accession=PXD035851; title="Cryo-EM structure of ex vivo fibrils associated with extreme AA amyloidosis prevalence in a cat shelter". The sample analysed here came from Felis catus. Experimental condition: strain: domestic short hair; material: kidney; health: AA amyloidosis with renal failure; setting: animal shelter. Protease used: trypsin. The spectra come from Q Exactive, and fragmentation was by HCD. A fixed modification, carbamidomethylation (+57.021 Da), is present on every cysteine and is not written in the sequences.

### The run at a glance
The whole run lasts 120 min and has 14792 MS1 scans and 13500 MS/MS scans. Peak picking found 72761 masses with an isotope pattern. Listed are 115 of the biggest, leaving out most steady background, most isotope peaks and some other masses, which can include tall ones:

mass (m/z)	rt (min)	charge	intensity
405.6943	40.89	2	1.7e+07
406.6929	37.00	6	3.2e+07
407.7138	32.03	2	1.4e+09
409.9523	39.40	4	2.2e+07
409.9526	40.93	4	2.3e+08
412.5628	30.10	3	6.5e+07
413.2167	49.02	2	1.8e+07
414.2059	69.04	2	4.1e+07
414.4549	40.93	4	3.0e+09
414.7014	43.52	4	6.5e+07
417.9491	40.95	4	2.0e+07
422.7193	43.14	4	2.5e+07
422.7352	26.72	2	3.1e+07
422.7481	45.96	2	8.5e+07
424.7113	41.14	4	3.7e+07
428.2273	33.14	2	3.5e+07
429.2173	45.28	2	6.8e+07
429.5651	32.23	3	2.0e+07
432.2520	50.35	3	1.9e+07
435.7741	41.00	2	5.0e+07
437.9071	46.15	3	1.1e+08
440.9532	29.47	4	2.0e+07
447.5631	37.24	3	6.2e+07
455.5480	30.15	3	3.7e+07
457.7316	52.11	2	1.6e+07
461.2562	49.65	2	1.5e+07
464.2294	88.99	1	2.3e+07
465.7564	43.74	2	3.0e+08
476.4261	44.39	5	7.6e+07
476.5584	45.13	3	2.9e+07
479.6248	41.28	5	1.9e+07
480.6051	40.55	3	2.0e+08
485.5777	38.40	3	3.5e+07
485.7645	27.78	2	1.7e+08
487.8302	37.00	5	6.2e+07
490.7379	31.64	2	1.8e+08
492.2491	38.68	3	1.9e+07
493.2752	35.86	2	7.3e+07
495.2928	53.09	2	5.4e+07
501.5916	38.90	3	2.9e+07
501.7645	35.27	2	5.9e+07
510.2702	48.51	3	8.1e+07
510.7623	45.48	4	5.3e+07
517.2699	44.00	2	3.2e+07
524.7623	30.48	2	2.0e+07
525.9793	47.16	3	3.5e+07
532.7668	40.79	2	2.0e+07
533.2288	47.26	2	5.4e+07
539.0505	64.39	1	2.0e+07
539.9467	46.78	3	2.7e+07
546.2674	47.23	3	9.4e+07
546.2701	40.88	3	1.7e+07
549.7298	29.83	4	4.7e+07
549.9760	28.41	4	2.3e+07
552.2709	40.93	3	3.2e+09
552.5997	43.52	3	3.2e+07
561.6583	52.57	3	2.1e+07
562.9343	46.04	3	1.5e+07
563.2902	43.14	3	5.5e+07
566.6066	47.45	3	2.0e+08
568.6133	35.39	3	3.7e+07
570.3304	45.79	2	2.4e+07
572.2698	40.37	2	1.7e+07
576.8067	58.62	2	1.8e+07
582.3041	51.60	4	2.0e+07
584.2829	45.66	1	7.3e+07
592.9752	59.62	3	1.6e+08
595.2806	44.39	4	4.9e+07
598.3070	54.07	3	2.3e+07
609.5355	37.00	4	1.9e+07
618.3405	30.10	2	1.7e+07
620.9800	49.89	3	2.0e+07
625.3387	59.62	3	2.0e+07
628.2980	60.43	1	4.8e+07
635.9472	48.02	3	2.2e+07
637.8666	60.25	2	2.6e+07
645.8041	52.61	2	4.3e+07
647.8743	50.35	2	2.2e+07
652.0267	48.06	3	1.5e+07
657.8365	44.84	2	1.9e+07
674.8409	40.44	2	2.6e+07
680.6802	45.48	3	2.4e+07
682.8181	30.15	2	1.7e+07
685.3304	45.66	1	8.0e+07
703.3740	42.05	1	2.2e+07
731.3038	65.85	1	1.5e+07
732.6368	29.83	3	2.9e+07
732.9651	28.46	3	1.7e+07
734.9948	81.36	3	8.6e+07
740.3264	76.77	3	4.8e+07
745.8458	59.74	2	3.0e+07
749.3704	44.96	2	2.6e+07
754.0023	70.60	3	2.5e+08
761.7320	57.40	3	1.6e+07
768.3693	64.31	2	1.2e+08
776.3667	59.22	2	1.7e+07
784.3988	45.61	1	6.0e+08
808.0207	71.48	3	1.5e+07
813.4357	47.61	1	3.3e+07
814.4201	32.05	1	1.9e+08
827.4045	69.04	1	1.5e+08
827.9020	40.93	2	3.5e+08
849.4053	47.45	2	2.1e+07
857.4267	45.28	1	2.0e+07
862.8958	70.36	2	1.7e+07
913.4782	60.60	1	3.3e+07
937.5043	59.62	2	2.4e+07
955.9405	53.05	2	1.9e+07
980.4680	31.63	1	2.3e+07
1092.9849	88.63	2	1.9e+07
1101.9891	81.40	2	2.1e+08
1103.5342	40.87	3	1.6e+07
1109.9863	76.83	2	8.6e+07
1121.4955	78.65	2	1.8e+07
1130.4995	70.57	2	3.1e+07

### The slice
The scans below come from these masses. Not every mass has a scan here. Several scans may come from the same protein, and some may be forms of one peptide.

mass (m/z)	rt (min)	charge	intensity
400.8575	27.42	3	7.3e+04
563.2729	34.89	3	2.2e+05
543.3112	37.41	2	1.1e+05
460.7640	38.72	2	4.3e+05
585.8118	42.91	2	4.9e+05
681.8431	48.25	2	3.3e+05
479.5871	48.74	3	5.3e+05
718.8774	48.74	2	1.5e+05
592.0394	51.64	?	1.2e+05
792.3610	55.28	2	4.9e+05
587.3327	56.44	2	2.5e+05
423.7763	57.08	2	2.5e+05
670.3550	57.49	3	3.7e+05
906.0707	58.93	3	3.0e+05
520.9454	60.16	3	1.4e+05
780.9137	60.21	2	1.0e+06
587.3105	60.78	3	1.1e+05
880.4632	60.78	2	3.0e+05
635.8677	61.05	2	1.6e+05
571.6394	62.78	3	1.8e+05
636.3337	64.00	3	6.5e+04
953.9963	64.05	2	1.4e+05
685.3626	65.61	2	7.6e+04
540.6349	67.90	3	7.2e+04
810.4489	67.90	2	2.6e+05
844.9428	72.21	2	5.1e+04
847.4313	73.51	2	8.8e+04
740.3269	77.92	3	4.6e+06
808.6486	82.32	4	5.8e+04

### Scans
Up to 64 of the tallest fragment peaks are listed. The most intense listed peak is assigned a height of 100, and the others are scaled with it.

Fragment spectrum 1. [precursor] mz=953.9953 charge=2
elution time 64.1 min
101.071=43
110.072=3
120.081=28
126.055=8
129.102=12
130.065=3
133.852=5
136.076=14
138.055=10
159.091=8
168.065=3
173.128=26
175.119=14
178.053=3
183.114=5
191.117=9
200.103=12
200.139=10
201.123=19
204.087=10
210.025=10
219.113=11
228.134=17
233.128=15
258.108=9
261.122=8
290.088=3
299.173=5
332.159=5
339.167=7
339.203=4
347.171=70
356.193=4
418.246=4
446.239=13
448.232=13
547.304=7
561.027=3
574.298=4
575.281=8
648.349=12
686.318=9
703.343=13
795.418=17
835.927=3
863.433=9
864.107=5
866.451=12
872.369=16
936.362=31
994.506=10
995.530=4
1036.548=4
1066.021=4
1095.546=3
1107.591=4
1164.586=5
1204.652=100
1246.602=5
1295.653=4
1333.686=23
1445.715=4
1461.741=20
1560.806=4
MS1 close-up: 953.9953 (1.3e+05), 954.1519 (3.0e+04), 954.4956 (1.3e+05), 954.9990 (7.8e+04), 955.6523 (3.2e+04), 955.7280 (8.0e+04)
Peptide matches:
1. FAQVQEPLQAFTVCLR [99%]
Assigned peaks:
m/z 101.07: immonium Q
m/z 120.08: immonium F
m/z 173.13: int. TV-CO
m/z 175.12: y1
m/z 183.11: int. TV-H2O
m/z 191.12: a2
m/z 200.10: int. AQ
m/z 200.14: int. QV-CO
m/z 201.12: int. TV
m/z 219.11: b2
m/z 228.13: int. QV
m/z 258.11: int. QE
m/z 299.17: int. AQV
m/z 339.20: int. PLQ
m/z 347.17: b3
m/z 356.19: int. QVQ
m/z 418.25: a4
m/z 446.24: b4
m/z 448.23: y3
m/z 547.30: y4
m/z 574.30: b5
m/z 648.35: y5
m/z 686.32: b6-NH3
m/z 703.34: b6
m/z 795.42: y6
m/z 835.93: y14-H2O++
m/z 866.45: y7
m/z 994.51: y8
m/z 1095.55: b10-NH3
m/z 1107.59: y9
m/z 1204.65: y10
m/z 1333.69: y11
m/z 1461.74: y12
m/z 1560.81: y13

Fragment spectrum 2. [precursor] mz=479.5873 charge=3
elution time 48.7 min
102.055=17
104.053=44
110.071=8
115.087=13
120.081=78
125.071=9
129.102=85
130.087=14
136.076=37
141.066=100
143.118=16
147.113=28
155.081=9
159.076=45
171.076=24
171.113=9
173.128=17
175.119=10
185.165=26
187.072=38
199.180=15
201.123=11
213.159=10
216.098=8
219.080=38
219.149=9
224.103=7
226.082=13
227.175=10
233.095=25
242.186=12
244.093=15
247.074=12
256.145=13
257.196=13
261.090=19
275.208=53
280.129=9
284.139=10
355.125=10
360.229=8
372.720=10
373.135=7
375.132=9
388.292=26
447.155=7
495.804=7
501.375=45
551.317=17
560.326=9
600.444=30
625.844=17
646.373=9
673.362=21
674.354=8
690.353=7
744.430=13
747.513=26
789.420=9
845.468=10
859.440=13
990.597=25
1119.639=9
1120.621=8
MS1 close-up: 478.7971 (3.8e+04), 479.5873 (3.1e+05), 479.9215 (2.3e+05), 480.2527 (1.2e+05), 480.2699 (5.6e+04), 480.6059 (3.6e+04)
Peptide matches:
1. ADMENEFVLIKK [99%]
Assigned peaks:
m/z 102.06: immonium E
m/z 104.05: immonium M
m/z 120.08: immonium F
m/z 129.10: y1-H2O
m/z 130.09: y1-NH3
m/z 147.11: y1
m/z 159.08: a2
m/z 185.17: int. VL-CO
m/z 187.07: b2
m/z 199.18: int. LI-CO
m/z 213.16: int. VL
m/z 216.10: int. EN-CO
m/z 219.08: int. DM-CO
m/z 226.08: int. EN-H2O
m/z 227.18: int. LI
m/z 233.10: int. ME-CO
m/z 242.19: int. IK
m/z 244.09: int. EN
m/z 247.07: int. DM
m/z 257.20: y2-H2O
m/z 261.09: int. ME
m/z 275.21: y2
m/z 355.13: int. ENE-H2O
m/z 360.23: int. FVL
m/z 373.14: int. ENE
m/z 375.13: int. MEN
m/z 388.29: y3
m/z 447.16: b4
m/z 495.80: y8++
m/z 501.38: y4
m/z 551.32: y9-H2O++
m/z 560.33: y9++
m/z 600.44: y5
m/z 625.84: y10++
m/z 674.35: y11-H2O++
m/z 747.51: y6
m/z 990.60: y8
m/z 1119.64: y9

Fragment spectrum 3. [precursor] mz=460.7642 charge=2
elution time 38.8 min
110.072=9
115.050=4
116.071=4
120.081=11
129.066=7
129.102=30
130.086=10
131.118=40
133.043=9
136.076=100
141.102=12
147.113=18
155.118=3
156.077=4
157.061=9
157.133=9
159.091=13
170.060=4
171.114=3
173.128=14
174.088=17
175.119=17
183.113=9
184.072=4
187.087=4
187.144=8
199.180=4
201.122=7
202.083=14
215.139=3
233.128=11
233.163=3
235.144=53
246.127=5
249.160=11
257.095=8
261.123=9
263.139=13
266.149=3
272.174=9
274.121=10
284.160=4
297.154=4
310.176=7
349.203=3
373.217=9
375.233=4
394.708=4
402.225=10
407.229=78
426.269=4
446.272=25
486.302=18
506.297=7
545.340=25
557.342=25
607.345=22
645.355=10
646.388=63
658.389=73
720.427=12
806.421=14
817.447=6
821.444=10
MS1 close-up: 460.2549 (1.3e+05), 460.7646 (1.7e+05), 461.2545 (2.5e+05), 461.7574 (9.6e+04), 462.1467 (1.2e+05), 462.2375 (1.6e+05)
Peptide matches:
1. VYTALTRP [99%]
Assigned peaks:
m/z 116.07: y1
m/z 136.08: immonium Y
m/z 235.14: a2
m/z 263.14: b2
m/z 272.17: y2
m/z 373.22: y3
m/z 402.23: y7-H2O++
m/z 486.30: y4
m/z 557.34: y5
m/z 658.39: y6
m/z 821.44: y7

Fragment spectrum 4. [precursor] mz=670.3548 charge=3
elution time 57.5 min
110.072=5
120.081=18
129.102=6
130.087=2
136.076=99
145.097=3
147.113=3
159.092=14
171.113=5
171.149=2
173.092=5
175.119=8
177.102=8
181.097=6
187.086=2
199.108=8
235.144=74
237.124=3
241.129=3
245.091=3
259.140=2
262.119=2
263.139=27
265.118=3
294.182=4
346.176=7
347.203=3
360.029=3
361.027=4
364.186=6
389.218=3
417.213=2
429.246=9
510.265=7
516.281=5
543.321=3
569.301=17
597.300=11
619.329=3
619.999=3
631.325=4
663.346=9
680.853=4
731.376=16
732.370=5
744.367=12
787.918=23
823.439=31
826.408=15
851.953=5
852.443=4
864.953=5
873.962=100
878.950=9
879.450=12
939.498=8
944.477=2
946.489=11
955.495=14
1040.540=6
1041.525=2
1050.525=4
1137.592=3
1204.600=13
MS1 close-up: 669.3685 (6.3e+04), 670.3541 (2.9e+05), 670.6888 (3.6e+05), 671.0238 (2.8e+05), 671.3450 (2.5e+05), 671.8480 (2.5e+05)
Peptide matches:
1. VYTALTRPYSLFSYATR [99%]
Assigned peaks:
m/z 120.08: immonium F
m/z 136.08: immonium Y
m/z 145.10: int. TA-CO
m/z 173.09: int. TA
m/z 175.12: y1
m/z 235.14: a2
m/z 237.12: int. YT-CO
m/z 259.14: y2-NH3
m/z 263.14: b2
m/z 265.12: int. YT
m/z 346.18: b3-H2O
m/z 347.20: y3
m/z 364.19: b3
m/z 417.21: b4-H2O
m/z 510.27: y4
m/z 597.30: y5
m/z 680.85: y11++
m/z 731.38: y12++
m/z 744.37: y6
m/z 787.92: y13++
m/z 823.44: y14++
m/z 864.95: y15-H2O++
m/z 873.96: y15++
m/z 944.48: y8
m/z 946.49: y16-H2O++
m/z 955.50: y16++
m/z 1204.60: y10

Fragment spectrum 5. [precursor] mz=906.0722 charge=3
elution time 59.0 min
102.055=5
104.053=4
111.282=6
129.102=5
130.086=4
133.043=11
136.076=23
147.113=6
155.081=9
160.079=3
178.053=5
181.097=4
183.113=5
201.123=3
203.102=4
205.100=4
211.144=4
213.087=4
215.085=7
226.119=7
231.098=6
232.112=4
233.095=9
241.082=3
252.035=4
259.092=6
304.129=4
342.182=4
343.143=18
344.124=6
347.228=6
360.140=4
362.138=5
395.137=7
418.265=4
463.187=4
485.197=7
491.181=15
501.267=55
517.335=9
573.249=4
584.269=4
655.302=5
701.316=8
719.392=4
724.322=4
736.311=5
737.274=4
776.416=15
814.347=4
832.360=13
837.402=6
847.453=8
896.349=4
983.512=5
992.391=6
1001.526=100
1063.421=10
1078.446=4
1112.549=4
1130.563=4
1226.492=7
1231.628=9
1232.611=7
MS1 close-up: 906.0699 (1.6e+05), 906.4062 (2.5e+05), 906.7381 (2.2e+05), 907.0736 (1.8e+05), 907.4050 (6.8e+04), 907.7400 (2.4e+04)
Peptide matches:
1. MTEEPLMCAYCVTEPGAGSDVASIK [99%]
Assigned peaks:
m/z 102.06: immonium E
m/z 104.05: immonium M
m/z 129.10: y1-H2O
m/z 130.09: y1-NH3
m/z 133.04: immonium C(cam)
m/z 136.08: immonium Y
m/z 147.11: y1
m/z 155.08: int. PG
m/z 201.12: y4-NH3++
m/z 203.10: int. TE-CO
m/z 205.10: a2
m/z 211.14: int. PL
m/z 213.09: int. TE-H2O
m/z 215.09: b2-H2O
m/z 226.12: int. PGA
m/z 231.10: int. TE
m/z 233.10: b2
m/z 241.08: int. EE-H2O
m/z 259.09: int. EE
m/z 342.18: int. PLM
m/z 344.12: b3-H2O
m/z 347.23: y3
m/z 360.14: int. TEE
m/z 362.14: b3
m/z 395.14: int. CAY
m/z 418.27: y4
m/z 463.19: a4
m/z 485.20: int. PGAGSD
m/z 491.18: b4
m/z 501.27: y11++
m/z 517.34: y5
m/z 573.25: int. PLMCA
m/z 701.32: b6
m/z 719.39: y7
m/z 736.31: int. PLMCAY
m/z 776.42: y8
m/z 814.35: b7-H2O
m/z 832.36: b7
m/z 847.45: y9
m/z 983.51: y11-H2O
m/z 992.39: b8
m/z 1001.53: y11
m/z 1063.42: b9
m/z 1112.55: y12-H2O
m/z 1130.56: y12
m/z 1226.49: b10
m/z 1231.63: y13

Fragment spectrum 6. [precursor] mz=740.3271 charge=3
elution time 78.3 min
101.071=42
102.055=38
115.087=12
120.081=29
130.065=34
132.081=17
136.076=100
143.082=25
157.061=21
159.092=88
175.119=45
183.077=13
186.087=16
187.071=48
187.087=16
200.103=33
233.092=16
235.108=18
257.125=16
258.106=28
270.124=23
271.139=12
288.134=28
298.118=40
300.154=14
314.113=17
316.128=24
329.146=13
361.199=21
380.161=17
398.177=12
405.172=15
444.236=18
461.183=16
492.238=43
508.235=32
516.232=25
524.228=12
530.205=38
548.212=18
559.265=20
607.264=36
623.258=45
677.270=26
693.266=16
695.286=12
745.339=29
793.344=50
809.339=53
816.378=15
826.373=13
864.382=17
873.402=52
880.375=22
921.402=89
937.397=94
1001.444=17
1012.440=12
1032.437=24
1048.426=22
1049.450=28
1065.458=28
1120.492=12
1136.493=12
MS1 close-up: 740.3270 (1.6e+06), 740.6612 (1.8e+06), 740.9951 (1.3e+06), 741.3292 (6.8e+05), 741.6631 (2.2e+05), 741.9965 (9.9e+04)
Peptide matches: unassigned

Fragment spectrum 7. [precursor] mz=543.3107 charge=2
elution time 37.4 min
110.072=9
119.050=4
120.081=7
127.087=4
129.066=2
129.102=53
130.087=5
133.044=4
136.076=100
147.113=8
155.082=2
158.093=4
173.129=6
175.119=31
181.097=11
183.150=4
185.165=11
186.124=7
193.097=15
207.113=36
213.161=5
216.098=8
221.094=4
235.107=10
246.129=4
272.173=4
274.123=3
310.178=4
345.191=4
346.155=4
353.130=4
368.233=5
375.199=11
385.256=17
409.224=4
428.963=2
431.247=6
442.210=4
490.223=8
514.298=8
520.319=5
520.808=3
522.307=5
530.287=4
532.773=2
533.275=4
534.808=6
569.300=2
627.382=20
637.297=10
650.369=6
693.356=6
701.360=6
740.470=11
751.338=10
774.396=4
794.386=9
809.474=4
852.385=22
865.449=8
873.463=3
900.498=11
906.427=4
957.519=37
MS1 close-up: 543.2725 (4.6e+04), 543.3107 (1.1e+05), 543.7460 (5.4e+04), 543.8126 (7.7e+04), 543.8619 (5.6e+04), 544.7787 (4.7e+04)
Peptide matches:
1. KGCILEPIR [99%]
Assigned peaks:
m/z 133.04: immonium C(cam)
m/z 158.09: y1-NH3
m/z 175.12: y1
m/z 186.12: b2
m/z 346.16: b3
m/z 368.23: y3-NH3
m/z 385.26: y3
m/z 442.21: b4-NH3
m/z 514.30: y4
m/z 627.38: y5
m/z 701.36: b6
m/z 740.47: y6
m/z 900.50: y7
m/z 957.52: y8

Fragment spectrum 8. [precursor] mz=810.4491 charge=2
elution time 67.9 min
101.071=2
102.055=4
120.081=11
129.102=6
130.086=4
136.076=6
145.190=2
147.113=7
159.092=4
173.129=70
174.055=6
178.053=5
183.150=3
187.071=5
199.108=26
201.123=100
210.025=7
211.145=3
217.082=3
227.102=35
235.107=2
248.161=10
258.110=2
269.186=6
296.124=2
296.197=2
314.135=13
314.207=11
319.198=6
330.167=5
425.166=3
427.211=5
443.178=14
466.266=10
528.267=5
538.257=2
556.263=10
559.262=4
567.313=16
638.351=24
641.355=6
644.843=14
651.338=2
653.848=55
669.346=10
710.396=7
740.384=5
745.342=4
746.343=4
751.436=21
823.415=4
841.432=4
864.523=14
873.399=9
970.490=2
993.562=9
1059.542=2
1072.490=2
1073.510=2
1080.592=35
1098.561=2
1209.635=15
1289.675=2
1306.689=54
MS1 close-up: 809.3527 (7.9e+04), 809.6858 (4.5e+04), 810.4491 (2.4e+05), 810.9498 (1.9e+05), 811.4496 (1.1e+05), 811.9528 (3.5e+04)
Peptide matches:
1. SLLPESELLATFATK [99%]
Assigned peaks:
m/z 102.06: immonium E
m/z 120.08: immonium F
m/z 129.10: y1-H2O
m/z 130.09: y1-NH3
m/z 147.11: y1
m/z 173.13: a2
m/z 183.15: int. LP-CO
m/z 199.11: int. PE-CO
m/z 201.12: b2
m/z 211.15: int. LP
m/z 217.08: int. ES
m/z 227.10: int. PE
m/z 248.16: y2
m/z 296.12: int. PES-H2O
m/z 296.20: b3-H2O
m/z 314.14: int. PES
m/z 314.21: b3
m/z 319.20: y3
m/z 330.17: int. SEL
m/z 443.18: int. PESE
m/z 466.27: y4
m/z 556.26: int. PESEL
m/z 567.31: y5
m/z 638.35: y6
m/z 644.84: y12-H2O++
m/z 653.85: y12++
m/z 669.35: int. PESELL
m/z 710.40: y13++
m/z 751.44: y7
m/z 864.52: y8
m/z 993.56: y9
m/z 1080.59: y10
m/z 1209.64: y11
m/z 1306.69: y12

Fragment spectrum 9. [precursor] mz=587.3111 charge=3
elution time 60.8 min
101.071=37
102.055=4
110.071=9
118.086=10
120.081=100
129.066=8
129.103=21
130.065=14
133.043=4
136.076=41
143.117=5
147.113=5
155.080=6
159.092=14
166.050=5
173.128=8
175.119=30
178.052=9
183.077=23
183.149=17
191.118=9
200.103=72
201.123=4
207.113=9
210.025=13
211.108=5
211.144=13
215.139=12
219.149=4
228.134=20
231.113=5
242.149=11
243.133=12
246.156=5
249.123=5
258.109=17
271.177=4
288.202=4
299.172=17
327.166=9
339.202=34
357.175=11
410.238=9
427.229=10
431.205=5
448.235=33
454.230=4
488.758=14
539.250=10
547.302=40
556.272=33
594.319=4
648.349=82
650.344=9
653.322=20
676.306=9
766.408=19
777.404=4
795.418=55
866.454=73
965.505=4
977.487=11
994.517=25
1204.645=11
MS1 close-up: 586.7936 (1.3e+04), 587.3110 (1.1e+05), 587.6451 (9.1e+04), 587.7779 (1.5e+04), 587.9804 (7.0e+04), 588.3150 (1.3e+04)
Compared with scan 1, the neutral mass is about 147.06 Da lighter. The peaks in common include that scan's y1, y3, y4, y5, y6, y7, y8 and y10. Shifted by that mass: that scan's b3 to 200.10 (b2 here), b4 to 299.17 (b3 here), b5 to 427.23 (b4 here), b6 to 556.27 (b5 here).
Peptide matches:
1. AQVQEPLQAFTVCLR [99%]
Assigned peaks:
m/z 101.07: immonium Q
m/z 102.06: immonium E
m/z 120.08: immonium F
m/z 133.04: immonium C(cam)
m/z 173.13: int. TV-CO
m/z 175.12: y1
m/z 183.08: b2-NH3
m/z 183.15: int. PL-CO
m/z 200.10: b2
m/z 201.12: int. TV
m/z 211.14: int. PL
m/z 228.13: int. QV
m/z 231.11: int. FT-H2O
m/z 242.15: int. LQ
m/z 249.12: int. FT
m/z 258.11: int. QE
m/z 271.18: a3
m/z 288.20: y2
m/z 299.17: b3
m/z 339.20: int. PLQ
m/z 357.18: int. VQE
m/z 410.24: int. PLQA
m/z 427.23: b4
m/z 431.21: y3-NH3
m/z 448.24: y3
m/z 454.23: int. VQEP
m/z 488.76: y8-H2O++
m/z 539.25: b5-NH3
m/z 547.30: y4
m/z 556.27: b5
m/z 594.32: y10-NH3++
m/z 648.35: y5
m/z 653.32: b6
m/z 766.41: b7
m/z 777.40: y6-H2O
m/z 795.42: y6
m/z 866.45: y7
m/z 965.51: b9
m/z 977.49: y8-NH3
m/z 994.52: y8
m/z 1204.65: y10

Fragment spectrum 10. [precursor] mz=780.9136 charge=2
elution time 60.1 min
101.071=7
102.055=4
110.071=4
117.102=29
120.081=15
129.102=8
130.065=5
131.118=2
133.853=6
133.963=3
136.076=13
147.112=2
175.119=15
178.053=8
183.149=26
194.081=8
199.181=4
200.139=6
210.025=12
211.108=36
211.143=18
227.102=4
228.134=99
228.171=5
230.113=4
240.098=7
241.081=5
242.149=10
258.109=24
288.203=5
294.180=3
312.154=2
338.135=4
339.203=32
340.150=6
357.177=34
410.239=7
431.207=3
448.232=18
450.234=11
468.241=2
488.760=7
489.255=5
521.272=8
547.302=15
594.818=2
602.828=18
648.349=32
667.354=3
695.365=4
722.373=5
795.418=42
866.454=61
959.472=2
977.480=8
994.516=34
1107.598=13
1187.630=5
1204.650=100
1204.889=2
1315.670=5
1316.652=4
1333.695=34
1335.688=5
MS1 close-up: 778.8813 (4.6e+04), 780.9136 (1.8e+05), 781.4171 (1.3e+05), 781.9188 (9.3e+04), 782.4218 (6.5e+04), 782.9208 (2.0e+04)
Against scan 9, the neutral mass is about 199.10 Da lighter. Shared peaks include that scan's y2, y3, y4, y5, y6, y7, y8 and y10. Moved by the same mass: scan 9's b4 to 228.13 (b2 here), b5 to 357.18 (b3 here).
Peptide matches:
1. VQEPLQAFTVCLR [99%]
Assigned peaks:
m/z 101.07: immonium Q
m/z 102.06: immonium E
m/z 120.08: immonium F
m/z 175.12: y1
m/z 183.15: int. PL-CO
m/z 200.14: a2
m/z 211.11: b2-NH3
m/z 211.14: int. PL
m/z 227.10: int. EP
m/z 228.13: b2
m/z 230.11: int. QE-CO
m/z 240.10: int. QE-H2O
m/z 242.15: int. LQ
m/z 258.11: int. QE
m/z 288.20: y2
m/z 339.20: int. PLQ
m/z 340.15: b3-NH3
m/z 357.18: b3
m/z 410.24: int. PLQA
m/z 431.21: y3-NH3
m/z 448.23: y3
m/z 488.76: y8-H2O++
m/z 547.30: y4
m/z 602.83: y10++
m/z 648.35: y5
m/z 667.35: y11++
m/z 695.37: b6
m/z 722.37: y12-H2O++
m/z 795.42: y6
m/z 866.45: y7
m/z 977.48: y8-NH3
m/z 994.52: y8
m/z 1107.60: y9
m/z 1187.63: y10-NH3
m/z 1204.65: y10
m/z 1333.70: y11

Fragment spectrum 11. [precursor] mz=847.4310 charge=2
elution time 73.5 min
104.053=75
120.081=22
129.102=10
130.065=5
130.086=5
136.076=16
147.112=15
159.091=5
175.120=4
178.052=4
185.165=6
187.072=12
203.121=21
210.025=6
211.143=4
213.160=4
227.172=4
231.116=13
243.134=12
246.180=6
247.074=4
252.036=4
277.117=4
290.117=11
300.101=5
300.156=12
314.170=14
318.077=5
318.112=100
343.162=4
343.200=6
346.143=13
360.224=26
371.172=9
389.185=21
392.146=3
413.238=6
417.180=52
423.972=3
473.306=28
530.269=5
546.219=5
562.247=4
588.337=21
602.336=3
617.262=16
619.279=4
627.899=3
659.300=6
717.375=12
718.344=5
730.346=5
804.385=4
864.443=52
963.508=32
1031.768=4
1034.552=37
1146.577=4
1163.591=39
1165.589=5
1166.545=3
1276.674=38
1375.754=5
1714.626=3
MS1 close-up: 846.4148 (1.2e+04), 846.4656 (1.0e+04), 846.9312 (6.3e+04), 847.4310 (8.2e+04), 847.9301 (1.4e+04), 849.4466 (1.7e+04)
Peptide matches: none found

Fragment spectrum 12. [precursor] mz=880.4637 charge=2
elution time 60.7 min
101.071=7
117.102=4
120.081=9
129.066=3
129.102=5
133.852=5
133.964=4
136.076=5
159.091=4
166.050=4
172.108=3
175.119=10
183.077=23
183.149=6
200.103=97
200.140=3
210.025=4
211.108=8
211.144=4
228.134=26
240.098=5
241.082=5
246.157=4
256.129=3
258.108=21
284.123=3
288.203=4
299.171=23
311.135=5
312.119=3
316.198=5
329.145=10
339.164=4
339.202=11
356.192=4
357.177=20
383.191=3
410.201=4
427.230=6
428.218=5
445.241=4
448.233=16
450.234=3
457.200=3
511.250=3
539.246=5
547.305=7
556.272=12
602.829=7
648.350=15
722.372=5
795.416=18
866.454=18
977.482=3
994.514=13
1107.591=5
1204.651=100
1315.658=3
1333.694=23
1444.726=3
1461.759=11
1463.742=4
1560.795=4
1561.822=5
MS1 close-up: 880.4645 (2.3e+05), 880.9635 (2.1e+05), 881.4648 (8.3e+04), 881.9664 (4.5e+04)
Same neutral mass as scan 9, at another charge and at about the same time. The peaks in common include that scan's y2, y3, y4, y5, y6, y7, y8 and y10.
Peptide matches:
1. AQVQEPLQAFTVCLR [99%]
Assigned peaks:
m/z 101.07: immonium Q
m/z 120.08: immonium F
m/z 172.11: a2
m/z 175.12: y1
m/z 183.08: b2-NH3
m/z 183.15: int. PL-CO
m/z 200.10: b2
m/z 200.14: int. QV-CO
m/z 211.14: int. PL
m/z 228.13: int. QV
m/z 240.10: int. QE-H2O
m/z 258.11: int. QE
m/z 288.20: y2
m/z 299.17: b3
m/z 339.16: int. VQE-H2O
m/z 339.20: int. PLQ
m/z 356.19: int. QVQ
m/z 357.18: int. VQE
m/z 410.20: b4-NH3
m/z 427.23: b4
m/z 448.23: y3
m/z 539.25: b5-NH3
m/z 547.31: y4
m/z 556.27: b5
m/z 602.83: y10++
m/z 648.35: y5
m/z 722.37: y12-H2O++
m/z 795.42: y6
m/z 866.45: y7
m/z 977.48: y8-NH3
m/z 994.51: y8
m/z 1107.59: y9
m/z 1204.65: y10
m/z 1333.69: y11
m/z 1444.73: y12-NH3
m/z 1461.76: y12

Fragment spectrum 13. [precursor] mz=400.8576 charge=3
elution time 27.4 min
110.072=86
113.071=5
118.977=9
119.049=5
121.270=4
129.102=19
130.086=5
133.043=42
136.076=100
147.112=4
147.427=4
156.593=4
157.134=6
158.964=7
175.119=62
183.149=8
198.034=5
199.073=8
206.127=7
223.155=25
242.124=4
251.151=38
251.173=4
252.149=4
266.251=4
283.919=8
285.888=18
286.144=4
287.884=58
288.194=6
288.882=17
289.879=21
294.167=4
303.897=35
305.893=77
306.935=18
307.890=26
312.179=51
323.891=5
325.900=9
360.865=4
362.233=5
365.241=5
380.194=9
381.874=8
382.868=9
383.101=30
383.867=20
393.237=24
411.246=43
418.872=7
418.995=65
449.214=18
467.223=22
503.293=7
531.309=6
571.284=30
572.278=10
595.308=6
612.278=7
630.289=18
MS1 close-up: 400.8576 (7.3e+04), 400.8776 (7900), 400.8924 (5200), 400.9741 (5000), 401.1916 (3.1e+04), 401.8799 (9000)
Peptide matches:
1. HLESYCVHR [99%]
Assigned peaks:
m/z 110.07: immonium H
m/z 133.04: immonium C(cam)
m/z 136.08: immonium Y
m/z 156.59: y2++
m/z 175.12: y1
m/z 206.13: y3++
m/z 223.16: a2
m/z 251.15: b2
m/z 286.14: y4++
m/z 294.17: y2-H2O
m/z 312.18: y2
m/z 380.19: b3
m/z 393.24: y3-H2O
m/z 411.25: y3
m/z 449.21: b4-H2O
m/z 467.22: b4
m/z 571.28: y4
m/z 612.28: b5-H2O
m/z 630.29: b5

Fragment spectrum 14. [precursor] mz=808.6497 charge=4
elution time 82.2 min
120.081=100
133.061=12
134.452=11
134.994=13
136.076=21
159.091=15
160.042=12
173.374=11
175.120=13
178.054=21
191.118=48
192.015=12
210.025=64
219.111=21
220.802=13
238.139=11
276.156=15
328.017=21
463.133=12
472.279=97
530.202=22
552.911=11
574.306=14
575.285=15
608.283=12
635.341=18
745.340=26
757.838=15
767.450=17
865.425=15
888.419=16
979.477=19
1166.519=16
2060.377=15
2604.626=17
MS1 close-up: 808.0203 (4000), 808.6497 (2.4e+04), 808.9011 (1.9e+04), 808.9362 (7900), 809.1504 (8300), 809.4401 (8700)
Peptide matches:
1. AFAADVANQLATDAVQIFGGSGFNTEYPVEK with an M+1 precursor [90%]
Assigned peaks:
m/z 120.08: immonium F
m/z 136.08: immonium Y
m/z 191.12: a2
m/z 219.11: b2
m/z 276.16: y2
m/z 472.28: y4
m/z 575.29: b6
m/z 635.34: y5
m/z 757.84: y14-NH3++
m/z 865.43: y7
m/z 888.42: b9
m/z 979.48: y8
m/z 1166.52: y10-NH3

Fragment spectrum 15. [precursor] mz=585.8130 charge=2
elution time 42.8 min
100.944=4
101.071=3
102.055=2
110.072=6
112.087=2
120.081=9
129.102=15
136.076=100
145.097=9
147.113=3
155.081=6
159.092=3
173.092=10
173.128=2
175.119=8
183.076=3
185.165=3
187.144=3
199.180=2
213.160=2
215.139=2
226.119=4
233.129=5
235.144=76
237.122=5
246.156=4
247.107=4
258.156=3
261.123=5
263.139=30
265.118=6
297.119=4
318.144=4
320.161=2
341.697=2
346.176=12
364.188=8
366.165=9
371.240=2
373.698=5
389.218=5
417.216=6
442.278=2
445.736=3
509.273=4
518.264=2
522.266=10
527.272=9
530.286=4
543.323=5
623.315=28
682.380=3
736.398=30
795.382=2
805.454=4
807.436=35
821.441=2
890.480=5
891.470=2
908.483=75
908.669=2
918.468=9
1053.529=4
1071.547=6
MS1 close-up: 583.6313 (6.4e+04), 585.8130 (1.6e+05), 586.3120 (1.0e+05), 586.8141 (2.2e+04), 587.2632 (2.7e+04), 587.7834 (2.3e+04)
Against scan 3, this peptide measures about 250.10 Da heavier. Shared peaks include scan 3's b2. Moved by the same mass: scan 3's y1 to 366.17 (y3 here), y2 to 522.27 (y4 here), y3 to 623.32 (y5 here), y4 to 736.40 (y6 here), y5 to 807.44 (y7 here).
Peptide matches:
1. VYTALTRPYS [99%]
Assigned peaks:
m/z 112.09: immonium R-NH3
m/z 136.08: immonium Y
m/z 145.10: int. TA-CO
m/z 155.08: int. TA-H2O
m/z 173.09: int. TA
m/z 187.14: int. LT-CO
m/z 215.14: int. LT
m/z 233.13: int. PY-CO
m/z 235.14: a2
m/z 237.12: int. YT-CO
m/z 247.11: int. YT-H2O
m/z 258.16: int. TR
m/z 261.12: int. PY
m/z 263.14: b2
m/z 265.12: int. YT
m/z 346.18: b3-H2O
m/z 364.19: b3
m/z 366.17: y3
m/z 371.24: int. LTR
m/z 417.22: b4-H2O
m/z 442.28: int. ALTR
m/z 445.74: y8-H2O++
m/z 522.27: y4
m/z 527.27: y9-H2O++
m/z 623.32: y5
m/z 736.40: y6
m/z 805.45: b7
m/z 807.44: y7
m/z 890.48: y8-H2O
m/z 908.48: y8
m/z 1053.53: y9-H2O
m/z 1071.55: y9

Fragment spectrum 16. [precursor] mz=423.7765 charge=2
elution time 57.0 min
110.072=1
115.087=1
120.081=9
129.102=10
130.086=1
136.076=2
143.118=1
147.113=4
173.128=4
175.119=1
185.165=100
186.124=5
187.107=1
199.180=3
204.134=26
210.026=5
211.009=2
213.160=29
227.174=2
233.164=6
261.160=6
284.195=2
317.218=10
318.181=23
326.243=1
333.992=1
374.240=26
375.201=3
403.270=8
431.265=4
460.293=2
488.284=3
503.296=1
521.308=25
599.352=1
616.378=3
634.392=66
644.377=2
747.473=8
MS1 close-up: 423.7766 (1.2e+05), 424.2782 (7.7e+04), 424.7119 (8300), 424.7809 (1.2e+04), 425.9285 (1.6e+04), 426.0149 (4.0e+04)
Peptide matches:
1. VILFGLGK [99%]
Assigned peaks:
m/z 120.08: immonium F
m/z 129.10: y1-H2O
m/z 130.09: y1-NH3
m/z 147.11: y1
m/z 185.17: a2
m/z 186.12: y2-H2O
m/z 187.11: y2-NH3
m/z 199.18: int. IL-CO
m/z 204.13: y2
m/z 213.16: b2
m/z 227.17: int. IL
m/z 261.16: y5++
m/z 317.22: y3
m/z 318.18: int. LFG
m/z 326.24: b3
m/z 374.24: y4
m/z 375.20: int. FGLG
m/z 431.27: int. ILFG
m/z 521.31: y5
m/z 634.39: y6
m/z 747.47: y7

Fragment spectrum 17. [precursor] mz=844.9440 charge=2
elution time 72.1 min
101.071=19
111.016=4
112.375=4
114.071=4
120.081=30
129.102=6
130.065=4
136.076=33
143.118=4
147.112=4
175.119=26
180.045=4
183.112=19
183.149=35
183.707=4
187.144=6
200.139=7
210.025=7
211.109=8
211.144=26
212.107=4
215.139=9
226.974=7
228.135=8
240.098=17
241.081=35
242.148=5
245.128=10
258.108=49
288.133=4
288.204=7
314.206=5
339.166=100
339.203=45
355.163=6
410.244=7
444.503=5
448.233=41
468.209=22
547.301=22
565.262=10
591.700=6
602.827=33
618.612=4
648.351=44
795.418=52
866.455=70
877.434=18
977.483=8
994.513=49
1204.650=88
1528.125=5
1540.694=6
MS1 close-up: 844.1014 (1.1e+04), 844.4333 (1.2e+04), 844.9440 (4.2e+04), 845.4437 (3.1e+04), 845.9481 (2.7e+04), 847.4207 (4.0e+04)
Relative to scan 9, the neutral mass is about 71.04 Da lighter. Shared peaks include that scan's y2, y3, y4, y5, y6, y7, y8 and y10. Shifted by that mass: scan 9's b3 to 228.14 (b2 here).
Peptide matches:
1. QVQEPLQAFTVCLR [99%]
Assigned peaks:
m/z 101.07: a1
m/z 120.08: immonium F
m/z 175.12: y1
m/z 183.15: int. PL-CO
m/z 200.14: a2
m/z 211.11: b2-NH3
m/z 211.14: int. PL
m/z 228.14: b2
m/z 240.10: int. QE-H2O
m/z 242.15: int. LQ
m/z 258.11: int. QE
m/z 288.20: y2
m/z 339.17: b3-NH3
m/z 339.20: int. PLQ
m/z 355.16: int. QEP
m/z 448.23: y3
m/z 468.21: b4-NH3
m/z 547.30: y4
m/z 565.26: b5-NH3
m/z 602.83: y10++
m/z 648.35: y5
m/z 795.42: y6
m/z 866.46: y7
m/z 877.43: b8-NH3
m/z 977.48: y8-NH3
m/z 994.51: y8
m/z 1204.65: y10

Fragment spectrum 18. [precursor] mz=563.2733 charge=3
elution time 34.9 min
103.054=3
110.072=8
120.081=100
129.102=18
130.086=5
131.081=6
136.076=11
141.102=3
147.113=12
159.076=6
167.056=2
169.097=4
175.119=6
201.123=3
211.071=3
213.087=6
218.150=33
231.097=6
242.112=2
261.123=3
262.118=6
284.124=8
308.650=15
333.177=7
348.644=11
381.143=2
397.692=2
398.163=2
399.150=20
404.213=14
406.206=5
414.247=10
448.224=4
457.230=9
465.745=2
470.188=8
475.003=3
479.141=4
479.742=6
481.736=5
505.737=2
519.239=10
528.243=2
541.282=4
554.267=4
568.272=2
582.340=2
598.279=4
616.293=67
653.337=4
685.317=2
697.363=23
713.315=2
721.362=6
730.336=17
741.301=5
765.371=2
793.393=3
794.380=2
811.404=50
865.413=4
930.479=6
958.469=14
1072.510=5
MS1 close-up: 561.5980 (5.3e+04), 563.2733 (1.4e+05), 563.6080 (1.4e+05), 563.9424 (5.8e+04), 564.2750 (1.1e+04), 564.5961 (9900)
Peptide matches:
1. GTVRPADNFNPDADAK [99%]
Assigned peaks:
m/z 120.08: immonium F
m/z 129.10: y1-H2O
m/z 130.09: y1-NH3
m/z 131.08: a2
m/z 141.10: int. PA-CO
m/z 147.11: y1
m/z 159.08: b2
m/z 169.10: int. PA
m/z 201.12: y2-NH3
m/z 213.09: int. PD
m/z 218.15: y2
m/z 262.12: int. NF
m/z 284.12: int. PAD
m/z 308.65: y6++
m/z 333.18: y3
m/z 397.69: b8-NH3++
m/z 399.15: int. PDAD
m/z 404.21: y4
m/z 406.21: b8++
m/z 414.25: b4
m/z 470.19: int. PDADA
m/z 479.74: b9++
m/z 519.24: y5
m/z 582.34: b6
m/z 598.28: y6-H2O
m/z 616.29: y6
m/z 697.36: b7
m/z 713.32: y7-NH3
m/z 730.34: y7
m/z 765.37: y14++
m/z 793.39: b8-H2O
m/z 794.38: b8-NH3
m/z 811.40: b8
m/z 930.48: a9
m/z 958.47: b9
m/z 1072.51: b10

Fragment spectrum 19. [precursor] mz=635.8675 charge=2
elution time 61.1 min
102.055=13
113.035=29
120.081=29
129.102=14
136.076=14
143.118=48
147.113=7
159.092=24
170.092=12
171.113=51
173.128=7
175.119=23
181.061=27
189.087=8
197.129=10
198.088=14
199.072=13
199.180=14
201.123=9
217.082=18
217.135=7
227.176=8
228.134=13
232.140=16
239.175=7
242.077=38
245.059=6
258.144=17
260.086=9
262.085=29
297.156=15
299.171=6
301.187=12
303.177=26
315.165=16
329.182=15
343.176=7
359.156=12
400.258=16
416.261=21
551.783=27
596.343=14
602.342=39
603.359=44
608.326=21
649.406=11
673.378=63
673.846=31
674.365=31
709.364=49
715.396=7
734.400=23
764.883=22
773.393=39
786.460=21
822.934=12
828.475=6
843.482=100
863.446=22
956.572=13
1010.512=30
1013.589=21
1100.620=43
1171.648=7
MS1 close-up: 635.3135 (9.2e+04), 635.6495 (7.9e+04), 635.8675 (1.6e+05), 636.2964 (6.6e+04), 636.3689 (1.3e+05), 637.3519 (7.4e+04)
Peptide matches:
1. VASGLGLAWIAGR [75%]
2. something else [25%]
Assigned peaks:
m/z 143.12: a2
m/z 159.09: immonium W
m/z 171.11: b2
m/z 175.12: y1
m/z 228.13: int. GLG
m/z 232.14: y2
m/z 258.14: b3
m/z 297.16: b4-H2O
m/z 303.18: y3
m/z 315.17: b4
m/z 329.18: int. ASGL
m/z 416.26: y4
m/z 602.34: y5
m/z 673.38: y6
m/z 786.46: y7
m/z 843.48: y8
m/z 956.57: y9
m/z 1013.59: y10
m/z 1100.62: y11
m/z 1171.65: y12

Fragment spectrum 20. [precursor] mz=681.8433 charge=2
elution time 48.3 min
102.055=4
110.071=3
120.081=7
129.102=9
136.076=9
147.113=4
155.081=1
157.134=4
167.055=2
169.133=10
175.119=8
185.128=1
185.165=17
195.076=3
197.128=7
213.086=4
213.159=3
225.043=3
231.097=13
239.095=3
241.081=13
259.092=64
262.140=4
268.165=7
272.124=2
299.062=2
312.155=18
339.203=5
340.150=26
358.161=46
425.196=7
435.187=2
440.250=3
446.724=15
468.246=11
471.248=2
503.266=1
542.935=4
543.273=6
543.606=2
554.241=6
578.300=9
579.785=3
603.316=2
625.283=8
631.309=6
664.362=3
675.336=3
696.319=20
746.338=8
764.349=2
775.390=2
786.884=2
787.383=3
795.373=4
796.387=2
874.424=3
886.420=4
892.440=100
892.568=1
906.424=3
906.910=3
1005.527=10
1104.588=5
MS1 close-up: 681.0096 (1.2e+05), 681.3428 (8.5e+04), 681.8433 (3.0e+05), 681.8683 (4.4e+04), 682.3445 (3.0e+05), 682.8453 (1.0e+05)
Peptide matches:
1. EEVIPVAAEYDK [99%]
Assigned peaks:
m/z 102.06: a1
m/z 129.10: y1-H2O
m/z 136.08: immonium Y
m/z 147.11: y1
m/z 169.13: int. PV-CO
m/z 185.17: int. VI-CO
m/z 197.13: int. PV
m/z 213.16: int. VI
m/z 231.10: a2
m/z 241.08: b2-H2O
m/z 259.09: b2
m/z 262.14: y2
m/z 268.17: int. PVA
m/z 272.12: int. AAE
m/z 339.20: int. PVAA
m/z 340.15: b3-H2O
m/z 358.16: b3
m/z 435.19: int. AAEY
m/z 446.72: y8++
m/z 468.25: int. PVAAE
m/z 471.25: b4
m/z 503.27: y9++
m/z 554.24: y4
m/z 625.28: y5
m/z 631.31: int. PVAAEY
m/z 696.32: y6
m/z 874.42: y8-H2O
m/z 892.44: y8
m/z 1005.53: y9
m/z 1104.59: y10

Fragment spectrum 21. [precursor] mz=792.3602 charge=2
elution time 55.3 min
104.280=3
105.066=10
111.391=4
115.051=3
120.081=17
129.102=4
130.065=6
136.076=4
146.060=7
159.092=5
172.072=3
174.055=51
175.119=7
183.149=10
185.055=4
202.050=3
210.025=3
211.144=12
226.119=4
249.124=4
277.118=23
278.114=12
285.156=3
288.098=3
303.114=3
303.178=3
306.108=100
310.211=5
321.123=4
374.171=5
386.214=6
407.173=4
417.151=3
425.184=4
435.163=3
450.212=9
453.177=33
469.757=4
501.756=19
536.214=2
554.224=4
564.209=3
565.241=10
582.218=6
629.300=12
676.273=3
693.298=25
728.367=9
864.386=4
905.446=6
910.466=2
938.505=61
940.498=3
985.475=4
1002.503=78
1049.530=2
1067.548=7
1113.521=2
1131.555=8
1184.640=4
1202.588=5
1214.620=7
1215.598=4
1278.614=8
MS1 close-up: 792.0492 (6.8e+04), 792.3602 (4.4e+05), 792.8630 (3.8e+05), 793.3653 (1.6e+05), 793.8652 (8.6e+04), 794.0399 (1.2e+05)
Peptide matches: none found

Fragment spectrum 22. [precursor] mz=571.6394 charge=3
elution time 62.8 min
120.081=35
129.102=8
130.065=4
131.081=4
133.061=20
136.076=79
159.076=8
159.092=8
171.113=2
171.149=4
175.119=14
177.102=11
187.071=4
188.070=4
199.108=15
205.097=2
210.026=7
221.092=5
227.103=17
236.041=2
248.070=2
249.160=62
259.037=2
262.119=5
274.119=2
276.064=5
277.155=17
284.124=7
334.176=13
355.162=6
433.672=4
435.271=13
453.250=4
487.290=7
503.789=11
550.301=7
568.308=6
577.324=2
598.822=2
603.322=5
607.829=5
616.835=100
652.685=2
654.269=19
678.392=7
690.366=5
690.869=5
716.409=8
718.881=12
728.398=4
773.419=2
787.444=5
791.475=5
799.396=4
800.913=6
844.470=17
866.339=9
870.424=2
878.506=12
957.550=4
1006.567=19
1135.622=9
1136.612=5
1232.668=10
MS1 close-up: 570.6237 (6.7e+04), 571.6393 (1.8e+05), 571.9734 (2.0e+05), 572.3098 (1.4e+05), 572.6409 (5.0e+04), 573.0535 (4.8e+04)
Peptide matches:
1. LYGFPEGASLKDIFR [99%]
Assigned peaks:
m/z 120.08: immonium F
m/z 131.08: int. AS-CO
m/z 136.08: immonium Y
m/z 159.08: int. AS
m/z 175.12: y1
m/z 177.10: int. GF-CO
m/z 187.07: int. EG
m/z 199.11: int. PE-CO
m/z 205.10: int. GF
m/z 221.09: int. YG
m/z 227.10: int. PE
m/z 249.16: a2
m/z 277.16: b2
m/z 284.12: int. PEG
m/z 334.18: b3
m/z 355.16: int. PEGA
m/z 435.27: y3
m/z 503.79: y9++
m/z 550.30: y4
m/z 568.31: y10++
m/z 607.83: y11-H2O++
m/z 616.84: y11++
m/z 678.39: y5
m/z 690.37: y12++
m/z 690.87: y12++ isotope
m/z 718.88: y13++
m/z 791.48: y6
m/z 878.51: y7
m/z 1006.57: y9
m/z 1135.62: y10
m/z 1232.67: y11

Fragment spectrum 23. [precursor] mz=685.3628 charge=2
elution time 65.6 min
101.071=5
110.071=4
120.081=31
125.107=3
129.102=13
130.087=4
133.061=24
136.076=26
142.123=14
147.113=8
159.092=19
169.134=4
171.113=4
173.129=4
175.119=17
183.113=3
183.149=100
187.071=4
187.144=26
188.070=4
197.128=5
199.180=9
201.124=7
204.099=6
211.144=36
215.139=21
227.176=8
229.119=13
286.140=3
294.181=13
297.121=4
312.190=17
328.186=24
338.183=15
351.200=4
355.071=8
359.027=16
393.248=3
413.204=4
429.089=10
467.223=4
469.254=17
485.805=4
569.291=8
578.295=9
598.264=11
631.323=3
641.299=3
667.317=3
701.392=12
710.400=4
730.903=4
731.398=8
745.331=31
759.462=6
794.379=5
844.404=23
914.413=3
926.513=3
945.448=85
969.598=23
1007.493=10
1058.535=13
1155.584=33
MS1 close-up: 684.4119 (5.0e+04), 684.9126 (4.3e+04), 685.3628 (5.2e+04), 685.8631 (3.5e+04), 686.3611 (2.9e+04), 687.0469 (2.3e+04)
Peptide matches:
1. LTPITVFMEYR [99%]
Assigned peaks:
m/z 120.08: immonium F
m/z 136.08: immonium Y
m/z 173.13: int. TV-CO
m/z 175.12: y1
m/z 183.11: int. TV-H2O
m/z 183.15: int. PI-CO
m/z 187.14: a2
m/z 197.13: b2-H2O
m/z 201.12: int. TV
m/z 211.14: int. PI
m/z 215.14: b2
m/z 294.18: b3-H2O
m/z 312.19: b3
m/z 338.18: y2
m/z 467.22: y3
m/z 569.29: y9-H2O++
m/z 578.30: y9++
m/z 598.26: y4
m/z 745.33: y5
m/z 844.40: y6
m/z 945.45: y7
m/z 1058.54: y8
m/z 1155.58: y9

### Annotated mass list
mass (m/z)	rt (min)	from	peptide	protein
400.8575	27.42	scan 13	HLESYCVHR	NDUFB9
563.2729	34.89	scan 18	GTVRPADNFNPDADAK	ANXA6
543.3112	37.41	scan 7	KGCILEPIR	LAMA1
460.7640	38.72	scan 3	VYTALTRP	CRP
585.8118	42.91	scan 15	VYTALTRPYS	CRP
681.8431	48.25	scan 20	EEVIPVAAEYDK	ALDH1A3
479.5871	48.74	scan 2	ADMENEFVLIKK	KRT8 (or a close relative)
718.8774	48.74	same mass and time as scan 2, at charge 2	ADMENEFVLIKK	KRT8 (or a close relative)
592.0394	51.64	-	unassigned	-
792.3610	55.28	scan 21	unassigned	-
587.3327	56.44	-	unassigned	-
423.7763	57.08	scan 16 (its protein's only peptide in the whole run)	VILFGLGK	CYP1A1 (rests on one peptide)
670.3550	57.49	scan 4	VYTALTRPYSLFSYATR	CRP
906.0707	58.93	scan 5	MTEEPLMCAYCVTEPGAGSDVASIK	ALDH1A3
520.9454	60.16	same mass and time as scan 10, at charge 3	VQEPLQAFTVCLR	CRP
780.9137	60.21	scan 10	VQEPLQAFTVCLR	CRP
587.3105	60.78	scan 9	AQVQEPLQAFTVCLR	CRP
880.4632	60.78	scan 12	AQVQEPLQAFTVCLR	CRP
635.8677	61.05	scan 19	VASGLGLAWIAGR (uncertain)	-
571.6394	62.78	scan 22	LYGFPEGASLKDIFR	PHYH
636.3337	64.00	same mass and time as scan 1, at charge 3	FAQVQEPLQAFTVCLR	CRP
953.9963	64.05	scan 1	FAQVQEPLQAFTVCLR	CRP
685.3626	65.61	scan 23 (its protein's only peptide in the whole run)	LTPITVFMEYR	ITGAV (rests on one peptide)
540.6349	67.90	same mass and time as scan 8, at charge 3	SLLPESELLATFATK	LAMA1
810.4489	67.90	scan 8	SLLPESELLATFATK	LAMA1
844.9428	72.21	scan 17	QVQEPLQAFTVCLR	CRP
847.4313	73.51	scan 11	unassigned	-
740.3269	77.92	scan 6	unassigned	-
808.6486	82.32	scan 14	AFAADVANQLATDAVQIFGGSGFNTEYPVEK with an M+1 precursor	ALDH1A3

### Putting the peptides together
- Scans 1, 3, 4, 9, 10, 12, 15 and 17: 7 peptides of Pentraxin family member (CRP, A0ABI7XJI2). These scans cover residues 42-74 of its 223 residues.
- Scans 5, 14 and 20: 3 peptides of Medium-chain specific acyl-CoA dehydrogenase, mitochondrial (ALDH1A3, A0ABI7Y1A1). These scans cover residues 118-129, 209-233 and 419-449 of its 481 residues.
- Scans 7 and 8: 2 peptides of Laminin subunit alpha 1 (LAMA1, A0ABI7WAH5). These scans cover residues 2547-2555 and 2571-2585 of its 3148 residues.